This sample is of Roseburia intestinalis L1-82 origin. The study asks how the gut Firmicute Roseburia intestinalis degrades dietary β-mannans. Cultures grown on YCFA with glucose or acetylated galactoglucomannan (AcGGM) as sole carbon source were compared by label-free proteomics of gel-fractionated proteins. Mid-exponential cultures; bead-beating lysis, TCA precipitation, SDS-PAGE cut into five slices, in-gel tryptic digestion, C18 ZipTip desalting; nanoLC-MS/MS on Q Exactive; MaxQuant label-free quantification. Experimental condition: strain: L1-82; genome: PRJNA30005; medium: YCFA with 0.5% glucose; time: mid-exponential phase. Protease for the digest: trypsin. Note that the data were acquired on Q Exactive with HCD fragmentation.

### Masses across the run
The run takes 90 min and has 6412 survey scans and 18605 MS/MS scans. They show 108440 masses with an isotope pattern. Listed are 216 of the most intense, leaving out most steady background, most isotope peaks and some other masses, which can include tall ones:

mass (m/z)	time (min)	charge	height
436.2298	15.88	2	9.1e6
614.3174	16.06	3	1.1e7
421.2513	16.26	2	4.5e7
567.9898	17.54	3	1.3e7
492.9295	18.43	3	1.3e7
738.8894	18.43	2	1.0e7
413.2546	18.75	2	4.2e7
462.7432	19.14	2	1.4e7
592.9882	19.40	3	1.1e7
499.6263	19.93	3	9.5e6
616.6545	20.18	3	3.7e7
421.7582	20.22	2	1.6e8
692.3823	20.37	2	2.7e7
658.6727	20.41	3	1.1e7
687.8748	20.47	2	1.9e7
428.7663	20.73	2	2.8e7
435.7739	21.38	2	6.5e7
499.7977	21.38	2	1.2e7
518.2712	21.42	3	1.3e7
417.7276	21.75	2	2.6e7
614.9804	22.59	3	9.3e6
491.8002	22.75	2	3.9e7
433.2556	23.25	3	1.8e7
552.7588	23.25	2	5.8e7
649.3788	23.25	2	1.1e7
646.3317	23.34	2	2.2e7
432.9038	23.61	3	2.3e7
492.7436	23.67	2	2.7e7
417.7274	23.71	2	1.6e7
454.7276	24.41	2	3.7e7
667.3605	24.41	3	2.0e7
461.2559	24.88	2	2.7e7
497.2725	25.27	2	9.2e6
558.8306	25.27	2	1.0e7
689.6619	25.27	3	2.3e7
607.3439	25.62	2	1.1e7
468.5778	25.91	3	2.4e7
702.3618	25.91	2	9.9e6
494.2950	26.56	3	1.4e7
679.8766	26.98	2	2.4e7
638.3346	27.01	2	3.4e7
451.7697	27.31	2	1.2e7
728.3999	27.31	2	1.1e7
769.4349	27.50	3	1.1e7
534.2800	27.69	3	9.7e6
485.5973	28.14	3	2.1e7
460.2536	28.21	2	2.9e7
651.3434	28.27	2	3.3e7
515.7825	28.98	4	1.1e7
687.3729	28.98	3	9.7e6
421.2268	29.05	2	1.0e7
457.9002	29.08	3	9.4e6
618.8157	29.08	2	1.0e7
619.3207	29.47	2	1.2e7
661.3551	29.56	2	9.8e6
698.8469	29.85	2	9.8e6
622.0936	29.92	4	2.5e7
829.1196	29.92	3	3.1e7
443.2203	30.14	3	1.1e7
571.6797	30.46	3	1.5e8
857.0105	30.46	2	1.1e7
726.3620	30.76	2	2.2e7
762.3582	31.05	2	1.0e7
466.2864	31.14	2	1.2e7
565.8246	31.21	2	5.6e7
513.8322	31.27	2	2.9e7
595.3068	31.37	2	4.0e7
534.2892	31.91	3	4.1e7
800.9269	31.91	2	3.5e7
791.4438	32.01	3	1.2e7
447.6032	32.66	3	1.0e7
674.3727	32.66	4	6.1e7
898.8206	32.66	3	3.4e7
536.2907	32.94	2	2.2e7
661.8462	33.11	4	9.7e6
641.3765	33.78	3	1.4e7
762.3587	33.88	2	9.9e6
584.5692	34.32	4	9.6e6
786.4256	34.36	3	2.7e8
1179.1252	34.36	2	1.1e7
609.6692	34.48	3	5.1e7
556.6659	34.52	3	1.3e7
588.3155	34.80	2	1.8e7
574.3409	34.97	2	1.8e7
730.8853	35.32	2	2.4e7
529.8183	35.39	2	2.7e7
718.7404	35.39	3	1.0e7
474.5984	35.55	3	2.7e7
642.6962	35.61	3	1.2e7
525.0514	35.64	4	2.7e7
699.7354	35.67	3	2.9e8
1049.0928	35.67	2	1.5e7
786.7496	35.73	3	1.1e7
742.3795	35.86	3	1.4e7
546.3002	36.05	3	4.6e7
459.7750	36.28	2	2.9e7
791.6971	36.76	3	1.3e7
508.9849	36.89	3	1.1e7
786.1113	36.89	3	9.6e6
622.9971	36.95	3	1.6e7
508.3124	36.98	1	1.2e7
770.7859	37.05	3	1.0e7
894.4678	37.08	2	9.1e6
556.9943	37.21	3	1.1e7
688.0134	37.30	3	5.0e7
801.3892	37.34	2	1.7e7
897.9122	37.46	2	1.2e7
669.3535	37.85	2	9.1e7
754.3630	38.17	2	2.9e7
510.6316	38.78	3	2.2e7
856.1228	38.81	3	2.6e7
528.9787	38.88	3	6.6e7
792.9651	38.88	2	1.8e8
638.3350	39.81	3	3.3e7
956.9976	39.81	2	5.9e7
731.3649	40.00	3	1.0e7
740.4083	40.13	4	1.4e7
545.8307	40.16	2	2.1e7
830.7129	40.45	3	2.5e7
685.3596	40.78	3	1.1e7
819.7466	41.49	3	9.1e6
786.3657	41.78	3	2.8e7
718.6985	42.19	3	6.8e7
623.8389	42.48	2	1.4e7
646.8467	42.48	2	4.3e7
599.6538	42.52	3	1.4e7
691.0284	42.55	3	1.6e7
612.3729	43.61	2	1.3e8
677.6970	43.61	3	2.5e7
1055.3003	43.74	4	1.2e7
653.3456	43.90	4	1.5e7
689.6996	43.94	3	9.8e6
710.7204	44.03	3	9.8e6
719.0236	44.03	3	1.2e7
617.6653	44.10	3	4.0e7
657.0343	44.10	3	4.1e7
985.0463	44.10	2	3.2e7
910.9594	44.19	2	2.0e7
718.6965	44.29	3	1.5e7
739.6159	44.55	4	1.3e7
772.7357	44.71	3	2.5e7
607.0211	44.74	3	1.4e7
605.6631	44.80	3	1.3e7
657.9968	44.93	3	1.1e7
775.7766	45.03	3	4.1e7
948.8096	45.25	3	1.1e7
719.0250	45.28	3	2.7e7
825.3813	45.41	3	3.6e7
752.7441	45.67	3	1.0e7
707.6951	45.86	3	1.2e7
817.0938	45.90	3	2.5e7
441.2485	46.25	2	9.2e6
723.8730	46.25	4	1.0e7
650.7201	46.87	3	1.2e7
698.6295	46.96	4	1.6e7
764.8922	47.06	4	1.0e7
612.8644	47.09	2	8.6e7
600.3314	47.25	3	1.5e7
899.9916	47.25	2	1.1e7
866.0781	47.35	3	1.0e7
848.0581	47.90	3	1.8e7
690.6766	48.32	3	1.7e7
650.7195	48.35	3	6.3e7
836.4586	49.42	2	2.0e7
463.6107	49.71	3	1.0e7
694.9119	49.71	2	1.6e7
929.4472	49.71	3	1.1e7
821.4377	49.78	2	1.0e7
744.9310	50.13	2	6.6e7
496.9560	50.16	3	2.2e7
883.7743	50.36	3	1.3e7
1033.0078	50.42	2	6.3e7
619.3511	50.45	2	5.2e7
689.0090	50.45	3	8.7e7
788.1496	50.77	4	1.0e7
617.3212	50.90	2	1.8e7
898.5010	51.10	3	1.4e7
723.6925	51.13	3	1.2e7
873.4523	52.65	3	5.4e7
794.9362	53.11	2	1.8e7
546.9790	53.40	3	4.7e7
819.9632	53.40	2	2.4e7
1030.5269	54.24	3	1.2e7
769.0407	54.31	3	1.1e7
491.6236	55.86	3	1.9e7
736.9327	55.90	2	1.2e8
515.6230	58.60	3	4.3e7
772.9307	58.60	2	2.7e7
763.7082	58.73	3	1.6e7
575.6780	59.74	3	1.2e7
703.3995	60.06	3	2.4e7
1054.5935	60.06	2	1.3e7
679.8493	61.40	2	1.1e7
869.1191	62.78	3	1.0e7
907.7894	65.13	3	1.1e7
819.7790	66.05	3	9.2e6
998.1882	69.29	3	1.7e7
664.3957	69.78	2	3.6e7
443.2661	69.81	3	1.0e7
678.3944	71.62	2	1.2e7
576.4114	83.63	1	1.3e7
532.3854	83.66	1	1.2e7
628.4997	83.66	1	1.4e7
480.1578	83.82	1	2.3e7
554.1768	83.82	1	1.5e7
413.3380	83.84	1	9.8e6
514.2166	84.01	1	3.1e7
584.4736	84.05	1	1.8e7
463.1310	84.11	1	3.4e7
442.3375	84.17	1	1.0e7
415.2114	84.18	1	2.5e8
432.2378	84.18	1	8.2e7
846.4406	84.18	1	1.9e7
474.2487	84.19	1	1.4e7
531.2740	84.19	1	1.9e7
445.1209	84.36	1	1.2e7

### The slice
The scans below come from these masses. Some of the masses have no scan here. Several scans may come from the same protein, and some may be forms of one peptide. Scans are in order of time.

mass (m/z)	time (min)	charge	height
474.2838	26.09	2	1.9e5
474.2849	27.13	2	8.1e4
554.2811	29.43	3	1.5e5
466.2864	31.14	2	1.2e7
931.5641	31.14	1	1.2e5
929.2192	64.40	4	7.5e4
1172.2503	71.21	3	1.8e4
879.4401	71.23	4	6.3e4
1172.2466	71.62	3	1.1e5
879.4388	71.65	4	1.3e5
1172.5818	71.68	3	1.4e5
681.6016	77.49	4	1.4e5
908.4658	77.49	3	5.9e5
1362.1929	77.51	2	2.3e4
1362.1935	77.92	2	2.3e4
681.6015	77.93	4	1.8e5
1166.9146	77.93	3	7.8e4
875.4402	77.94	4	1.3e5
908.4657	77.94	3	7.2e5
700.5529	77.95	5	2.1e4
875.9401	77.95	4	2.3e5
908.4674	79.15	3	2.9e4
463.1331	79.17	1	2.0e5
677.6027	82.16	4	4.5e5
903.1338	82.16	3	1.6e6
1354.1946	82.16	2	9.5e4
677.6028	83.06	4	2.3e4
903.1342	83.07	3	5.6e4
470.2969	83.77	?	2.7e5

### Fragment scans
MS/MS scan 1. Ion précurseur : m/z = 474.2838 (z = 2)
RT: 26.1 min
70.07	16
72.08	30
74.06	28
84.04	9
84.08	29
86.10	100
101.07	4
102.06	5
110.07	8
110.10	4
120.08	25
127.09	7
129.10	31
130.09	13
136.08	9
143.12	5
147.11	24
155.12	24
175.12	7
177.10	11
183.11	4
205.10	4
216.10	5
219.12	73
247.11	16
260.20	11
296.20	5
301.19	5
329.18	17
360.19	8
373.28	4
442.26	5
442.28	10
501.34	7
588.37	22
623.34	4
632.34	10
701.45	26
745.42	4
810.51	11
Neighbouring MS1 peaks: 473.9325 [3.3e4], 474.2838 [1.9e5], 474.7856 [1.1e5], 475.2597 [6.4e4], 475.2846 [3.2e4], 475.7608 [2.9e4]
Ions assigned: 72.08 (immonium V), 84.08 (immonium K-NH3), 86.10 (immonium L/I), 129.10 (y1-H2O), 130.09 (y1-NH3), 147.11 (y1), 183.11 (b2-CH4SO), 216.10 (internal SGA), 219.12 (a2), 247.11 (b2), 260.20 (y2), 296.20 (b3-CH4SO), 329.18 (internal ISGA), 360.19 (b3), 373.28 (y3), 442.28 (prec-CH4SO 2+), 501.34 (y5), 588.37 (y6), 701.45 (y7)
ID: M[Oxidation]VISGALLK
Probability: 99%
Source protein: Acyl-CoA dehydrogenase, C-terminal domain protein (bcd, C7G575)

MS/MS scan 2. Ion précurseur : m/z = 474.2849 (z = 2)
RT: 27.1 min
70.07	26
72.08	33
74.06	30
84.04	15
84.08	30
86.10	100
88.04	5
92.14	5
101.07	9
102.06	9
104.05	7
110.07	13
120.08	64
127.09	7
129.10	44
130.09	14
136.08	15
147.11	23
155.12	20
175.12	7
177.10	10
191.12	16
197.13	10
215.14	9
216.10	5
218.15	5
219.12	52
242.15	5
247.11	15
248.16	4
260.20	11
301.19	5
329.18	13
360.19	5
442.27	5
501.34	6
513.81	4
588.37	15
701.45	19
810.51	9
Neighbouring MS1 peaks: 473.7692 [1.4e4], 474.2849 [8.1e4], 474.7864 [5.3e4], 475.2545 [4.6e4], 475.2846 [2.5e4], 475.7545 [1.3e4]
The same precursor as scan 1. Shared peaks include scan 1's b2, b3, y1, y2, y5, y6 and y7.
Ions assigned: 72.08 (immonium V), 84.08 (immonium K-NH3), 86.10 (immonium L/I), 104.05 (immonium M), 129.10 (y1-H2O), 130.09 (y1-NH3), 147.11 (y1), 216.10 (internal SGA), 219.12 (a2), 242.15 (internal GAL), 247.11 (b2), 260.20 (y2), 329.18 (internal ISGA), 360.19 (b3), 501.34 (y5), 588.37 (y6), 701.45 (y7)
ID: M[Oxidation]VISGALLK
Probability: 99%
Source protein: Acyl-CoA dehydrogenase, C-terminal domain protein (bcd, C7G575)

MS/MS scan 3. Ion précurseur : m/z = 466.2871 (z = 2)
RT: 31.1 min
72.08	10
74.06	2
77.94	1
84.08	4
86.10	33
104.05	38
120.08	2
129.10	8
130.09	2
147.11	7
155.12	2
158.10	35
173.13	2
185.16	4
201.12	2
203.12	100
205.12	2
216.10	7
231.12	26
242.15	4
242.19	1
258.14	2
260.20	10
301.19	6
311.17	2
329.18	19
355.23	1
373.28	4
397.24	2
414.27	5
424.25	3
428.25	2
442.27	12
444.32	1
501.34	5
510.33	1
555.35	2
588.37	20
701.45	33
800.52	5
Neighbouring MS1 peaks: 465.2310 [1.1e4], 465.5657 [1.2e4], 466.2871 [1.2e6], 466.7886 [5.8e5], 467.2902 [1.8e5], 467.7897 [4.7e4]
Relative to scan 1, the neutral mass is about 15.99 Da lighter. The peaks in common include scan 1's y1, y2, y3, y5, y6 and y7. Shifted by that mass: scan 1's b2 to 231.12.
Ions assigned: 72.08 (immonium V), 84.08 (immonium K-NH3), 86.10 (immonium L/I), 104.05 (immonium M), 129.10 (y1-H2O), 130.09 (y1-NH3), 147.11 (y1), 173.13 (internal IS-CO), 201.12 (internal IS), 203.12 (a2), 216.10 (internal SGA), 231.12 (b2), 242.15 (internal GAL), 242.19 (y2-H2O), 258.14 (internal ISG), 260.20 (y2), 329.18 (internal ISGA), 355.23 (internal GALL), 373.28 (y3), 444.32 (y4), 501.34 (y5), 588.37 (y6), 701.45 (y7), 800.52 (y8)
ID: MVISGALLK
Probability: 99%
Source protein: Acyl-CoA dehydrogenase, C-terminal domain protein (bcd, C7G575)

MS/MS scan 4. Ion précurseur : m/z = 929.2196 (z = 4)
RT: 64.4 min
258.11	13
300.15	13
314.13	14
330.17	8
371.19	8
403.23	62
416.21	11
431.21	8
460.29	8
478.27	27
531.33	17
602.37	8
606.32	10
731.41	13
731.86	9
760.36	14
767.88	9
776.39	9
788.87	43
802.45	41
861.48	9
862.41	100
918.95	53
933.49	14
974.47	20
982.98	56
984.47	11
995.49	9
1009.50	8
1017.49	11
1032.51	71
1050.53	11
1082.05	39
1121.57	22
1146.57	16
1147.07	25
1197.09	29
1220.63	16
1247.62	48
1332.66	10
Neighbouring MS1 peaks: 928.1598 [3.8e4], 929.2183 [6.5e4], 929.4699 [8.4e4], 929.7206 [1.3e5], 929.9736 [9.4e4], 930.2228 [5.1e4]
Ions assigned: 330.17 (internal TEV), 403.23 (y3), 431.21 (internal VTTE), 460.29 (b4), 531.33 (b5), 602.37 (b6), 731.41 (b7), 731.86 (y11 2+), 760.36 (y12 2+), 767.88 (b15-NH3 2+), 776.39 (b15 2+), 788.87 (y13 2+), 862.41 (y14 2+), 918.95 (y15 2+), 974.47 (y16-NH3 2+), 982.98 (y16 2+), 1032.51 (y17 2+), 1050.53 (b10), 1082.05 (y18 2+), 1121.57 (b11), 1146.57 (y19 2+), 1147.07 (y19 2+ iso1), 1197.09 (y20 2+), 1220.63 (b12), 1247.62 (y21 2+), 1332.66 (y23 2+)
ID: AKLFAAETAM[Oxidation]AVTTEVVQLFGGYGYIREYDVER
Probability: 99%
Source protein: Acyl-CoA dehydrogenase, C-terminal domain protein (bcd, C7G575)

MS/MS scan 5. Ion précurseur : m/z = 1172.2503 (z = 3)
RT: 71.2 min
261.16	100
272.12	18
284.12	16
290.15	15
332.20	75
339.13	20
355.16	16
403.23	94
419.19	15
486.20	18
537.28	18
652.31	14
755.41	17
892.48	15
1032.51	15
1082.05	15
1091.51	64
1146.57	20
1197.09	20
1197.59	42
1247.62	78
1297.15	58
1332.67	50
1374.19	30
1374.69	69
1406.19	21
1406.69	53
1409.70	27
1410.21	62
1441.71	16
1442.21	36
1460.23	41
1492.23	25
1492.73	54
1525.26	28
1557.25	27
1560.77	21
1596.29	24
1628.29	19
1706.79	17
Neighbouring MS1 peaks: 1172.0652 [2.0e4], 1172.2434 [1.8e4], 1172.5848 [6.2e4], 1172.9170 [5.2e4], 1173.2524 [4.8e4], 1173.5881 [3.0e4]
Compared with scan 4, the neutral mass is about 199.12 Da lighter. Recurring here: that scan's y17 2+, y18 2+, y19 2+, y20 2+, y21 2+ and y23 2+.
Ions assigned: 261.16 (b2), 272.12 (internal AAE), 290.15 (internal FAA), 332.20 (b3), 403.23 (b4), 419.19 (internal FAAE), 1032.51 (y17 2+), 1082.05 (y18 2+), 1146.57 (y19 2+), 1197.09 (y20 2+), 1197.59 (y20 2+ iso1), 1247.62 (y21 2+), 1297.15 (y22 2+), 1332.67 (y23 2+), 1374.19 (y24-CH4SO 2+), 1374.69 (y24-CH4SO 2+ iso1), 1406.19 (y24 2+), 1406.69 (y24 2+ iso1), 1409.70 (y25-CH4SO 2+), 1410.21 (y25-CH4SO 2+ iso1), 1441.71 (y25 2+), 1442.21 (y25 2+ iso1), 1460.23 (y26-CH4SO 2+), 1492.23 (y26 2+), 1492.73 (y26 2+ iso1), 1706.79 (y14-NH3)
ID: LFAAETAM[Oxidation]AVTTEVVQLFGGYGYIREYDVER
Probability: 90%
Source protein: Acyl-CoA dehydrogenase, C-terminal domain protein (bcd, C7G575)

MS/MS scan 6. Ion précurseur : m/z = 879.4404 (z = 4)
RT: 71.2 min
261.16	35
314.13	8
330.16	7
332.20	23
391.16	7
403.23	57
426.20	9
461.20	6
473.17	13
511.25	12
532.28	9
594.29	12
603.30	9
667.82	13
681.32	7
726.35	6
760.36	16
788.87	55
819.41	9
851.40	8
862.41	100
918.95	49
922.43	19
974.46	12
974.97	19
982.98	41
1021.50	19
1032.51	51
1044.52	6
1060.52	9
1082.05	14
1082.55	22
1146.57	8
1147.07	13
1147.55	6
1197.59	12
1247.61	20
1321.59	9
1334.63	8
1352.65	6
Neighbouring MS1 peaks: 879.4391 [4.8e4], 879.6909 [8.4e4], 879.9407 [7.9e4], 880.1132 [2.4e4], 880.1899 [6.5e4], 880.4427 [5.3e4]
Same neutral mass as scan 5, in a different charge state and at about the same time. Recurring here: that scan's b2, b3, b4, y17 2+, y18 2+, y19 2+ and y21 2+.
Ions assigned: 261.16 (b2), 330.16 (internal TEV), 332.20 (b3), 391.16 (internal TAM[Oxidation]A), 403.23 (b4), 532.28 (b5), 681.32 (y5), 760.36 (y12 2+), 788.87 (y13 2+), 851.40 (b8), 862.41 (y14 2+), 918.95 (y15 2+), 922.43 (b9), 974.46 (y16-NH3 2+), 974.97 (y16-NH3 2+ iso1), 982.98 (y16 2+), 1021.50 (b10), 1032.51 (y17 2+), 1082.05 (y18 2+), 1082.55 (y18 2+ iso1), 1146.57 (y19 2+), 1147.07 (y19 2+ iso1), 1247.61 (y21 2+), 1334.63 (b13-H2O), 1352.65 (b13)
ID: LFAAETAM[Oxidation]AVTTEVVQLFGGYGYIREYDVER
Probability: 99%
Source protein: Acyl-CoA dehydrogenase, C-terminal domain protein (bcd, C7G575)

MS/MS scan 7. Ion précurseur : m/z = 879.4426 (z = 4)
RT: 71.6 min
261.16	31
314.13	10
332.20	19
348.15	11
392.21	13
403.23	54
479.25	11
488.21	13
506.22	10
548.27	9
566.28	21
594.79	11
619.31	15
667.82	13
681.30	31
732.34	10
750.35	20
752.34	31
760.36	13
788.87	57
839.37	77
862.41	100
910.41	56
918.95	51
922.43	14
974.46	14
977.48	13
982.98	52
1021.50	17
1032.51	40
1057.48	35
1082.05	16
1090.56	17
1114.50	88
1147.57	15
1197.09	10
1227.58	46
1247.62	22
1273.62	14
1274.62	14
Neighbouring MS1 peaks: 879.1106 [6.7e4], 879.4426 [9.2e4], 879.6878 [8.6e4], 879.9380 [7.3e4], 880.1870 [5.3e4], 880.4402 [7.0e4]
Same precursor as scan 6 and at about the same time. Recurring here: scan 6's y12 2+, y13 2+, y14 2+, y15 2+, y16 2+, y17 2+, y18 2+ and y21 2+.
Ions assigned: 261.16 (b2), 332.20 (b3), 403.23 (b4), 760.36 (y12 2+), 788.87 (y13 2+), 862.41 (y14 2+), 918.95 (y15 2+), 922.43 (b9), 974.46 (y16-NH3 2+), 982.98 (y16 2+), 1021.50 (b10), 1032.51 (y17 2+), 1082.05 (y18 2+), 1197.09 (y20 2+), 1247.62 (y21 2+)
ID: LFAAETAM[Oxidation]AVTTEVVQLFGGYGYIREYDVER
Probability: 90%
Source protein: Acyl-CoA dehydrogenase, C-terminal domain protein (bcd, C7G575)

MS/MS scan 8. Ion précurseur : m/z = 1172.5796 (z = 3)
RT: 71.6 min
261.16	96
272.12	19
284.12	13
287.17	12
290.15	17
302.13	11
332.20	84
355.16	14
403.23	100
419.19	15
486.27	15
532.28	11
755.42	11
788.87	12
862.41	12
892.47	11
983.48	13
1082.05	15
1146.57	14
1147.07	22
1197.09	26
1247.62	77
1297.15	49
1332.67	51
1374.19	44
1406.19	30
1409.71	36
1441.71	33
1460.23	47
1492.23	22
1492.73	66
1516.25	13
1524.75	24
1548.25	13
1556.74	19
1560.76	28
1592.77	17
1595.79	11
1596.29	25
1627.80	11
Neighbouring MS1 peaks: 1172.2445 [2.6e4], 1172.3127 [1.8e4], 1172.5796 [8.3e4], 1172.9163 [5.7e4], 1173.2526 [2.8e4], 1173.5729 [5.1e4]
Ions assigned: 261.16 (b2), 272.12 (internal AAE), 284.12 (internal AET-H2O), 290.15 (internal FAA), 302.13 (internal AET), 332.20 (b3), 403.23 (b4), 419.19 (internal FAAE), 532.28 (b5), 788.87 (y13 2+), 862.41 (y14 2+), 1082.05 (y18 2+), 1146.57 (y19 2+), 1147.07 (y19 2+ iso1), 1197.09 (y20 2+), 1247.62 (y21 2+), 1297.15 (y22 2+), 1332.67 (y23 2+), 1374.19 (y24-CH4SO 2+), 1406.19 (y24 2+), 1409.71 (y25-CH4SO 2+), 1441.71 (y25 2+), 1460.23 (y26-CH4SO 2+), 1492.23 (y26 2+), 1492.73 (y26 2+ iso1), 1548.25 (b28-NH3 2+), 1556.74 (b28 2+), 1595.79 (y29-CH4SO 2+), 1596.29 (y29-CH4SO 2+ iso1), 1627.80 (y29 2+)
ID: LFAAETAM[Oxidation]AVTTEVVQLFGGYGYIREYDVER as its M+1 isotope
Probability: 99%
Source protein: Acyl-CoA dehydrogenase, C-terminal domain protein (bcd, C7G575)

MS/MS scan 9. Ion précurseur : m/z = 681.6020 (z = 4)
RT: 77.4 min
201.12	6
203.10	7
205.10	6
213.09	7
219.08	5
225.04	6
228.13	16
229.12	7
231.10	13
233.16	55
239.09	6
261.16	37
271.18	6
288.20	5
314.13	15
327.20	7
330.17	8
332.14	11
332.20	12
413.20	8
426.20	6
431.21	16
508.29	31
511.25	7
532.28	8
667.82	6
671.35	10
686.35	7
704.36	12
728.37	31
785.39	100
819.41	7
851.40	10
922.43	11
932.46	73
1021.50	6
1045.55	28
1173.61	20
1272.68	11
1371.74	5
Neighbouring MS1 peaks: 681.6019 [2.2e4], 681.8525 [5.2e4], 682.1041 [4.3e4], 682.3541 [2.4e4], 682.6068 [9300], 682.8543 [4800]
Against scan 6, this peptide measures about 791.35 Da lighter. Shared peaks include scan 6's b2, b3, b5, b8, b9 and b10.
Ions assigned: 201.12 (internal VT), 203.10 (internal TT), 205.10 (internal FG), 213.09 (internal ET-H2O), 219.08 (internal AM[Oxidation]), 228.13 (internal VQ), 229.12 (internal EV), 231.10 (internal ET), 233.16 (a2), 261.16 (b2), 271.18 (y2-NH3), 288.20 (y2), 314.13 (internal TTE-H2O), 327.20 (internal VVQ), 330.17 (internal TEV), 332.14 (internal TTE), 332.20 (b3), 431.21 (internal VTTE), 508.29 (y4), 532.28 (b5), 671.35 (y5), 686.35 (b7-H2O), 704.36 (b7), 728.37 (y6), 785.39 (y7), 851.40 (b8), 922.43 (b9), 932.46 (y8), 1021.50 (b10), 1045.55 (y9), 1173.61 (y10), 1272.68 (y11), 1371.74 (y12)
ID: LFAAETAM[Oxidation]AVTTEVVQLFGGYGYIR
Probability: 99%
Source protein: Acyl-CoA dehydrogenase, C-terminal domain protein (bcd, C7G575)

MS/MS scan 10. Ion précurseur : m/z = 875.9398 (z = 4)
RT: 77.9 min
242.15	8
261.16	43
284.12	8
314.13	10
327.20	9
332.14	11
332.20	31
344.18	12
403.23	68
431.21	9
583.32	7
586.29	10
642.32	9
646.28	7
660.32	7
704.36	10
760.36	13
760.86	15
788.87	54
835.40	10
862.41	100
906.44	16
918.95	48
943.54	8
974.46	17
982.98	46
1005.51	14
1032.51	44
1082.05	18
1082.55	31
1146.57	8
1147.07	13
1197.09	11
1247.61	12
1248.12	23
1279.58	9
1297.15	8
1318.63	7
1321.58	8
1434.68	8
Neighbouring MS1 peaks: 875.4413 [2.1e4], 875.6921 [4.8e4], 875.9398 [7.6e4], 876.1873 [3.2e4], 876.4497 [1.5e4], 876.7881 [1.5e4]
Ions assigned: 242.15 (internal QL), 261.16 (b2), 314.13 (internal TTE-H2O), 327.20 (internal VVQ), 332.14 (internal TTE), 332.20 (b3), 403.23 (b4), 431.21 (internal VTTE), 704.36 (b7), 760.36 (y12 2+), 760.86 (y12 2+ iso1), 788.87 (y13 2+), 835.40 (b8), 862.41 (y14 2+), 906.44 (b9), 918.95 (y15 2+), 974.46 (y16-NH3 2+), 982.98 (y16 2+), 1005.51 (b10), 1032.51 (y17 2+), 1082.05 (y18 2+), 1082.55 (y18 2+ iso1), 1146.57 (y19 2+), 1147.07 (y19 2+ iso1), 1197.09 (y20 2+), 1247.61 (y21 2+), 1248.12 (y21 2+ iso1), 1297.15 (y22 2+), 1318.63 (b13-H2O)
ID: LFAAETAMAVTTEVVQLFGGYGYIREYDVER as its M+2 isotope
Probability: 99%
Source protein: Acyl-CoA dehydrogenase, C-terminal domain protein (bcd, C7G575)

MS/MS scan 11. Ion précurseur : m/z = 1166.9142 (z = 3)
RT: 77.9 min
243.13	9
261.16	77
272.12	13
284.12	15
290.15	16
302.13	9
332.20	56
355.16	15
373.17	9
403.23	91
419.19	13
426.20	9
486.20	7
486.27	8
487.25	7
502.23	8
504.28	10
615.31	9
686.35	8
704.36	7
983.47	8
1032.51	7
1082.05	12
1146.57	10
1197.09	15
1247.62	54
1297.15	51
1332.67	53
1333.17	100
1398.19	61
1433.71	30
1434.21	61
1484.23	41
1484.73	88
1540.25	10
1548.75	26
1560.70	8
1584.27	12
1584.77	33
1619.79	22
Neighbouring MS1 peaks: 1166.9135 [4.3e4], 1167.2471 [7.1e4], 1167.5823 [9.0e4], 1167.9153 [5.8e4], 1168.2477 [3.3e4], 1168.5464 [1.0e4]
Compared with scan 5, this peptide measures about 16.01 Da lighter. The peaks in common include scan 5's b4, y17 2+, y18 2+, y19 2+, y20 2+, y21 2+, y22 2+ and y23 2+. Moved by the same mass, divided by the ion's charge: that scan's y24 2+ to 1398.19, y25 2+ to 1433.71, y26 2+ to 1484.23.
Ions assigned: 261.16 (b2), 272.12 (internal AAE), 284.12 (internal AET-H2O), 290.15 (internal FAA), 302.13 (internal AET), 332.20 (b3), 403.23 (b4), 419.19 (internal FAAE), 615.31 (b6-H2O), 686.35 (b7-H2O), 704.36 (b7), 1032.51 (y17 2+), 1082.05 (y18 2+), 1146.57 (y19 2+), 1197.09 (y20 2+), 1247.62 (y21 2+), 1297.15 (y22 2+), 1332.67 (y23 2+), 1333.17 (y23 2+ iso1), 1398.19 (y24 2+), 1433.71 (y25 2+), 1434.21 (y25 2+ iso1), 1484.23 (y26 2+), 1484.73 (y26 2+ iso1), 1540.25 (b28-NH3 2+), 1548.75 (b28 2+), 1584.27 (y28 2+), 1584.77 (y28 2+ iso1), 1619.79 (y29 2+)
ID: LFAAETAMAVTTEVVQLFGGYGYIREYDVER
Probability: 90%
Source protein: Acyl-CoA dehydrogenase, C-terminal domain protein (bcd, C7G575)

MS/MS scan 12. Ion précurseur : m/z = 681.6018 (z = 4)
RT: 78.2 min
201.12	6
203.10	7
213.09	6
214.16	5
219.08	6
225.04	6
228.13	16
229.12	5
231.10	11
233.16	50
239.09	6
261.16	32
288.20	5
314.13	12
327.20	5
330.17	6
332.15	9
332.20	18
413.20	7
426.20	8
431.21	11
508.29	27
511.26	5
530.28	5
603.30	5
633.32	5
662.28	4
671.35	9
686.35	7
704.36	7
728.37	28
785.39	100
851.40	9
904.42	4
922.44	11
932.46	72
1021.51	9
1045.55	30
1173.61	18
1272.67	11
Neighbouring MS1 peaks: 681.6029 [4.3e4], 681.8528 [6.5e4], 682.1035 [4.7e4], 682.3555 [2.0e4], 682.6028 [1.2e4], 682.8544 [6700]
The same precursor as scan 9. The peaks in common include that scan's y4, y5, y6, y7, y8, y9, y10 and y11.
Ions assigned: 201.12 (internal VT), 203.10 (internal TT), 213.09 (internal ET-H2O), 219.08 (internal AM[Oxidation]), 228.13 (internal VQ), 229.12 (internal EV), 231.10 (internal ET), 233.16 (a2), 261.16 (b2), 288.20 (y2), 314.13 (internal TTE-H2O), 327.20 (internal VVQ), 330.17 (internal TEV), 332.15 (internal TTE), 332.20 (b3), 431.21 (internal VTTE), 508.29 (y4), 633.32 (b6), 671.35 (y5), 686.35 (b7-H2O), 704.36 (b7), 728.37 (y6), 785.39 (y7), 851.40 (b8), 904.42 (b9-H2O), 922.44 (b9), 932.46 (y8), 1021.51 (b10), 1045.55 (y9), 1173.61 (y10), 1272.67 (y11)
ID: LFAAETAM[Oxidation]AVTTEVVQLFGGYGYIR
Probability: 99%
Source protein: Acyl-CoA dehydrogenase, C-terminal domain protein (bcd, C7G575)

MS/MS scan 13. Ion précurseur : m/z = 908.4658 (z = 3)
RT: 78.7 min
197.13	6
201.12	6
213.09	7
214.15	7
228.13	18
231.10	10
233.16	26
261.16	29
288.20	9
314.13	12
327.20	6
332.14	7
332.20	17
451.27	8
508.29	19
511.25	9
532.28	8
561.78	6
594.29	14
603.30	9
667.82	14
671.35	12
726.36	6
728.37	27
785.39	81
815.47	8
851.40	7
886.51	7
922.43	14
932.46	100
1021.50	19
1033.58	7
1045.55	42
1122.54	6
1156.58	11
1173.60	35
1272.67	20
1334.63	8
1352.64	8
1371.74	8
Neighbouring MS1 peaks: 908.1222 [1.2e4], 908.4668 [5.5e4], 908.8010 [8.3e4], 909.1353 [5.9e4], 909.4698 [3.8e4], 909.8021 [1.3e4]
Same neutral mass as scan 12, at another charge. Recurring here: that scan's y4, y5, y6, y7, y8, y9, y10 and y11.
Ions assigned: 201.12 (internal VT), 213.09 (internal ET-H2O), 228.13 (internal VQ), 231.10 (internal ET), 233.16 (a2), 261.16 (b2), 288.20 (y2), 314.13 (internal TTE-H2O), 327.20 (internal VVQ), 332.14 (internal TTE), 332.20 (b3), 451.27 (y3), 508.29 (y4), 532.28 (b5), 671.35 (y5), 728.37 (y6), 785.39 (y7), 851.40 (b8), 922.43 (b9), 932.46 (y8), 1021.50 (b10), 1045.55 (y9), 1122.54 (b11), 1156.58 (y10-NH3), 1173.60 (y10), 1272.67 (y11), 1334.63 (b13-H2O), 1352.64 (b13), 1371.74 (y12)
ID: LFAAETAM[Oxidation]AVTTEVVQLFGGYGYIR
Probability: 99%
Source protein: Acyl-CoA dehydrogenase, C-terminal domain protein (bcd, C7G575)

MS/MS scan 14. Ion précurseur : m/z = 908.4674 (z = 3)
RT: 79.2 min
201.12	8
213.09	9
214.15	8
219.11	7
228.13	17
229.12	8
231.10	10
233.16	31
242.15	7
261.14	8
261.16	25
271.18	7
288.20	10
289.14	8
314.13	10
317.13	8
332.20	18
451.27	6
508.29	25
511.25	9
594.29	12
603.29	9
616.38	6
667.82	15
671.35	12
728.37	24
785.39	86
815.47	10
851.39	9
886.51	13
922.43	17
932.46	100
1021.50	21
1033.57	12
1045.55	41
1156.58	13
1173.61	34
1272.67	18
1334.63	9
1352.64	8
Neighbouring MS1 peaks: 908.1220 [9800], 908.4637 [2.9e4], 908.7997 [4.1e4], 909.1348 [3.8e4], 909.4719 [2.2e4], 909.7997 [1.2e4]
The same neutral mass as scan 9, at another charge, but 2 min later. The peaks in common include scan 9's y4, y5, y6, y7, y8, y9, y10 and y11.
Ions assigned: 201.12 (internal VT), 213.09 (internal ET-H2O), 214.15 (internal QL-CO), 219.11 (internal FA), 228.13 (internal VQ), 229.12 (internal EV), 231.10 (internal ET), 233.16 (a2), 242.15 (internal QL), 261.16 (b2), 271.18 (y2-NH3), 288.20 (y2), 332.20 (b3), 451.27 (y3), 508.29 (y4), 671.35 (y5), 728.37 (y6), 785.39 (y7), 851.39 (b8), 922.43 (b9), 932.46 (y8), 1021.50 (b10), 1045.55 (y9), 1156.58 (y10-NH3), 1173.61 (y10), 1272.67 (y11), 1334.63 (b13-H2O), 1352.64 (b13)
ID: LFAAETAM[Oxidation]AVTTEVVQLFGGYGYIR
Probability: 99%
Source protein: Acyl-CoA dehydrogenase, C-terminal domain protein (bcd, C7G575)

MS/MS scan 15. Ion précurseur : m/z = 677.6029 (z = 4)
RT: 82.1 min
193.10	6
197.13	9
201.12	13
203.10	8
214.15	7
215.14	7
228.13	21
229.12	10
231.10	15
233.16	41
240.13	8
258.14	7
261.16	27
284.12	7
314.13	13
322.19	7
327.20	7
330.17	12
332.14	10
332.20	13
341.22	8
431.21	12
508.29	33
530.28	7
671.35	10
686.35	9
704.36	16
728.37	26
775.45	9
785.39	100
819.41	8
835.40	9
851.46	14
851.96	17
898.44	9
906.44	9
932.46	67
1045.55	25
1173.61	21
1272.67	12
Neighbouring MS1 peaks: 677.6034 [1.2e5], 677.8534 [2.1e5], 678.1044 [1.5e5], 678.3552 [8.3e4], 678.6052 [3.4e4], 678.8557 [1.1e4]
Relative to scan 13, this peptide measures about 15.99 Da lighter. The peaks in common include scan 13's y4, y5, y6, y7, y8, y9, y10 and y11. Moved by the same mass: that scan's b8 to 835.40, b9 to 906.44.
Ions assigned: 201.12 (internal VT), 203.10 (internal TT), 228.13 (internal VQ), 229.12 (internal EV), 231.10 (internal ET), 233.16 (a2), 261.16 (b2), 314.13 (internal TTE-H2O), 327.20 (internal VVQ), 330.17 (internal TEV), 332.14 (internal TTE), 332.20 (b3), 341.22 (internal VQL), 431.21 (internal VTTE), 508.29 (y4), 671.35 (y5), 686.35 (b7-H2O), 704.36 (b7), 728.37 (y6), 785.39 (y7), 835.40 (b8), 906.44 (b9), 932.46 (y8), 1045.55 (y9), 1173.61 (y10), 1272.67 (y11)
ID: LFAAETAMAVTTEVVQLFGGYGYIR
Probability: 99%
Source protein: Acyl-CoA dehydrogenase, C-terminal domain protein (bcd, C7G575)

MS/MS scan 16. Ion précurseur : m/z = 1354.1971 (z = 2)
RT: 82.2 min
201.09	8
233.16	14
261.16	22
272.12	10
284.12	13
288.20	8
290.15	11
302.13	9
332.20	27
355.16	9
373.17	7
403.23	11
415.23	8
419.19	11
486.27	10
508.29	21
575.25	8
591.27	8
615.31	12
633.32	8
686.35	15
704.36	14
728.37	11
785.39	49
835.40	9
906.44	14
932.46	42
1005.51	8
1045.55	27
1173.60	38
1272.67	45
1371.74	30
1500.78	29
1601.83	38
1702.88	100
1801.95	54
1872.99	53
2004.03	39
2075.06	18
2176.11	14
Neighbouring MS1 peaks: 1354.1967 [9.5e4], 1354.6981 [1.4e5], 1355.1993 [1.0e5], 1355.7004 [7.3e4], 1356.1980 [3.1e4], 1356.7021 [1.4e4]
Same neutral mass as scan 15, at another charge and at about the same time. Recurring here: that scan's b9, y4, y6, y7, y8, y9, y10 and y11.
Ions assigned: 201.09 (internal AE), 233.16 (a2), 261.16 (b2), 272.12 (internal AAE), 284.12 (internal AET-H2O), 288.20 (y2), 290.15 (internal FAA), 302.13 (internal AET), 332.20 (b3), 403.23 (b4), 419.19 (internal FAAE), 508.29 (y4), 615.31 (b6-H2O), 633.32 (b6), 686.35 (b7-H2O), 704.36 (b7), 728.37 (y6), 785.39 (y7), 835.40 (b8), 906.44 (b9), 932.46 (y8), 1005.51 (b10), 1045.55 (y9), 1173.60 (y10), 1272.67 (y11), 1371.74 (y12), 1500.78 (y13), 1601.83 (y14), 1702.88 (y15), 1801.95 (y16), 1872.99 (y17), 2004.03 (y18), 2075.06 (y19), 2176.11 (y20)
ID: LFAAETAMAVTTEVVQLFGGYGYIR
Probability: 99%
Source protein: Acyl-CoA dehydrogenase, C-terminal domain protein (bcd, C7G575)

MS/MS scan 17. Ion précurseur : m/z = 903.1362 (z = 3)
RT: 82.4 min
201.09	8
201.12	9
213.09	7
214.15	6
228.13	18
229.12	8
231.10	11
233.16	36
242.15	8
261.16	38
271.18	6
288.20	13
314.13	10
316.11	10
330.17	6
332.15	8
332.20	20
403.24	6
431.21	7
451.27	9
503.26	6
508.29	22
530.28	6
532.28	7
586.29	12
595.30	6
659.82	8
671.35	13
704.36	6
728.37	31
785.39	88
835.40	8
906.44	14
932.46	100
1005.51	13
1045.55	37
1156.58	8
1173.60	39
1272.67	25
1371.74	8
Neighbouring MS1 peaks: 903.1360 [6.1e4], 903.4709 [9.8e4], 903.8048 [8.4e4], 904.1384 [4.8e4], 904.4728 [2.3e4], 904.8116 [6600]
Same neutral mass as scan 15, at another charge and at about the same time. Recurring here: scan 15's y4, y5, y6, y7, y8, y9, y10 and y11.
Ions assigned: 201.09 (internal AE), 201.12 (internal VT), 213.09 (internal ET-H2O), 214.15 (internal QL-CO), 228.13 (internal VQ), 229.12 (internal EV), 231.10 (internal ET), 233.16 (a2), 242.15 (internal QL), 261.16 (b2), 271.18 (y2-NH3), 288.20 (y2), 314.13 (internal TTE-H2O), 330.17 (internal TEV), 332.15 (internal TTE), 332.20 (b3), 403.24 (b4), 431.21 (internal VTTE), 451.27 (y3), 508.29 (y4), 532.28 (b5), 671.35 (y5), 704.36 (b7), 728.37 (y6), 785.39 (y7), 835.40 (b8), 906.44 (b9), 932.46 (y8), 1005.51 (b10), 1045.55 (y9), 1156.58 (y10-NH3), 1173.60 (y10), 1272.67 (y11), 1371.74 (y12)
ID: LFAAETAMAVTTEVVQLFGGYGYIR
Probability: 99%
Source protein: Acyl-CoA dehydrogenase, C-terminal domain protein (bcd, C7G575)

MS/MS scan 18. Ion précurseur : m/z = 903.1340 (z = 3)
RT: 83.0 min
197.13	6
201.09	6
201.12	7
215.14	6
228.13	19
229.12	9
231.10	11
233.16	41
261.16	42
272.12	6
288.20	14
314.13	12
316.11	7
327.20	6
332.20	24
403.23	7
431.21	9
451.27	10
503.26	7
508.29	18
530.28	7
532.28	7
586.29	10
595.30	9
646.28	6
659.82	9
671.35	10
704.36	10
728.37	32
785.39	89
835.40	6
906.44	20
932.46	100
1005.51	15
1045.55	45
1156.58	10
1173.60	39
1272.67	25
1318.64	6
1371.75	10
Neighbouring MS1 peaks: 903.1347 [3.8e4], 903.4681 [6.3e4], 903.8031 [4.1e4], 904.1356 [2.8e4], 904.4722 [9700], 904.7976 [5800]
Same neutral mass as scan 16, in a different charge state. Recurring here: that scan's y4, y6, y7, y8, y9, y10, y11 and y12.
Ions assigned: 201.09 (internal AE), 201.12 (internal VT), 228.13 (internal VQ), 229.12 (internal EV), 231.10 (internal ET), 233.16 (a2), 261.16 (b2), 272.12 (internal AAE), 288.20 (y2), 327.20 (internal VVQ), 332.20 (b3), 403.23 (b4), 431.21 (internal VTTE), 451.27 (y3), 508.29 (y4), 532.28 (b5), 671.35 (y5), 704.36 (b7), 728.37 (y6), 785.39 (y7), 835.40 (b8), 906.44 (b9), 932.46 (y8), 1005.51 (b10), 1045.55 (y9), 1156.58 (y10-NH3), 1173.60 (y10), 1272.67 (y11), 1318.64 (b13-H2O), 1371.75 (y12)
ID: LFAAETAMAVTTEVVQLFGGYGYIR
Probability: 99%
Source protein: Acyl-CoA dehydrogenase, C-terminal domain protein (bcd, C7G575)

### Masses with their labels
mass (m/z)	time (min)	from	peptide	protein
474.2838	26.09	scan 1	M[Oxidation]VISGALLK	bcd
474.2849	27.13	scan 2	M[Oxidation]VISGALLK	bcd
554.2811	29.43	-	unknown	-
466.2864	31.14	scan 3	MVISGALLK	bcd
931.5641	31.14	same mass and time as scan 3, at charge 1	MVISGALLK	bcd
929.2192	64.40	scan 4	AKLFAAETAM[Oxidation]AVTTEVVQLFGGYGYIREYDVER	bcd
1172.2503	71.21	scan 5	LFAAETAM[Oxidation]AVTTEVVQLFGGYGYIREYDVER	bcd
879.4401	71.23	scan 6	LFAAETAM[Oxidation]AVTTEVVQLFGGYGYIREYDVER	bcd
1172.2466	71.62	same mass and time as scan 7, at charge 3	LFAAETAM[Oxidation]AVTTEVVQLFGGYGYIREYDVER	bcd
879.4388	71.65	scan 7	LFAAETAM[Oxidation]AVTTEVVQLFGGYGYIREYDVER	bcd
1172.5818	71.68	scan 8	LFAAETAM[Oxidation]AVTTEVVQLFGGYGYIREYDVER as its M+1 isotope	bcd
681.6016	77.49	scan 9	LFAAETAM[Oxidation]AVTTEVVQLFGGYGYIR	bcd
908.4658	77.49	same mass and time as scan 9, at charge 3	LFAAETAM[Oxidation]AVTTEVVQLFGGYGYIR	bcd
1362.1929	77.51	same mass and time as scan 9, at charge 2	LFAAETAM[Oxidation]AVTTEVVQLFGGYGYIR	bcd
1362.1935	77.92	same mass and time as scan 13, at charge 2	LFAAETAM[Oxidation]AVTTEVVQLFGGYGYIR	bcd
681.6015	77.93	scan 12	LFAAETAM[Oxidation]AVTTEVVQLFGGYGYIR	bcd
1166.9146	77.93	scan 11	LFAAETAMAVTTEVVQLFGGYGYIREYDVER	bcd
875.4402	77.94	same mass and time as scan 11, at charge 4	LFAAETAMAVTTEVVQLFGGYGYIREYDVER	bcd
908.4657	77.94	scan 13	LFAAETAM[Oxidation]AVTTEVVQLFGGYGYIR	bcd
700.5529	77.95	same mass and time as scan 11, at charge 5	LFAAETAMAVTTEVVQLFGGYGYIREYDVER	bcd
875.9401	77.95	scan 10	LFAAETAMAVTTEVVQLFGGYGYIREYDVER as its M+2 isotope	bcd
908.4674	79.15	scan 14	LFAAETAM[Oxidation]AVTTEVVQLFGGYGYIR	bcd
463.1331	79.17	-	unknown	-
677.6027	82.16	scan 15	LFAAETAMAVTTEVVQLFGGYGYIR	bcd
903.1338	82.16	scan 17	LFAAETAMAVTTEVVQLFGGYGYIR	bcd
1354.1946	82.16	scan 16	LFAAETAMAVTTEVVQLFGGYGYIR	bcd
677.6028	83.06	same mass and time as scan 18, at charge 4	LFAAETAMAVTTEVVQLFGGYGYIR	bcd
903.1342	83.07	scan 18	LFAAETAMAVTTEVVQLFGGYGYIR	bcd
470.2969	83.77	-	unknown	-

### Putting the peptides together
- Scans 1, 2, 3, 4, 5, 6, 7, 8, 9, 10, 11, 12, 13, 14, 15, 16, 17 and 18: 4 peptides of Acyl-CoA dehydrogenase, C-terminal domain protein (bcd, C7G575). These scans cover residues 324-356 and 376-384 of its 384 residues.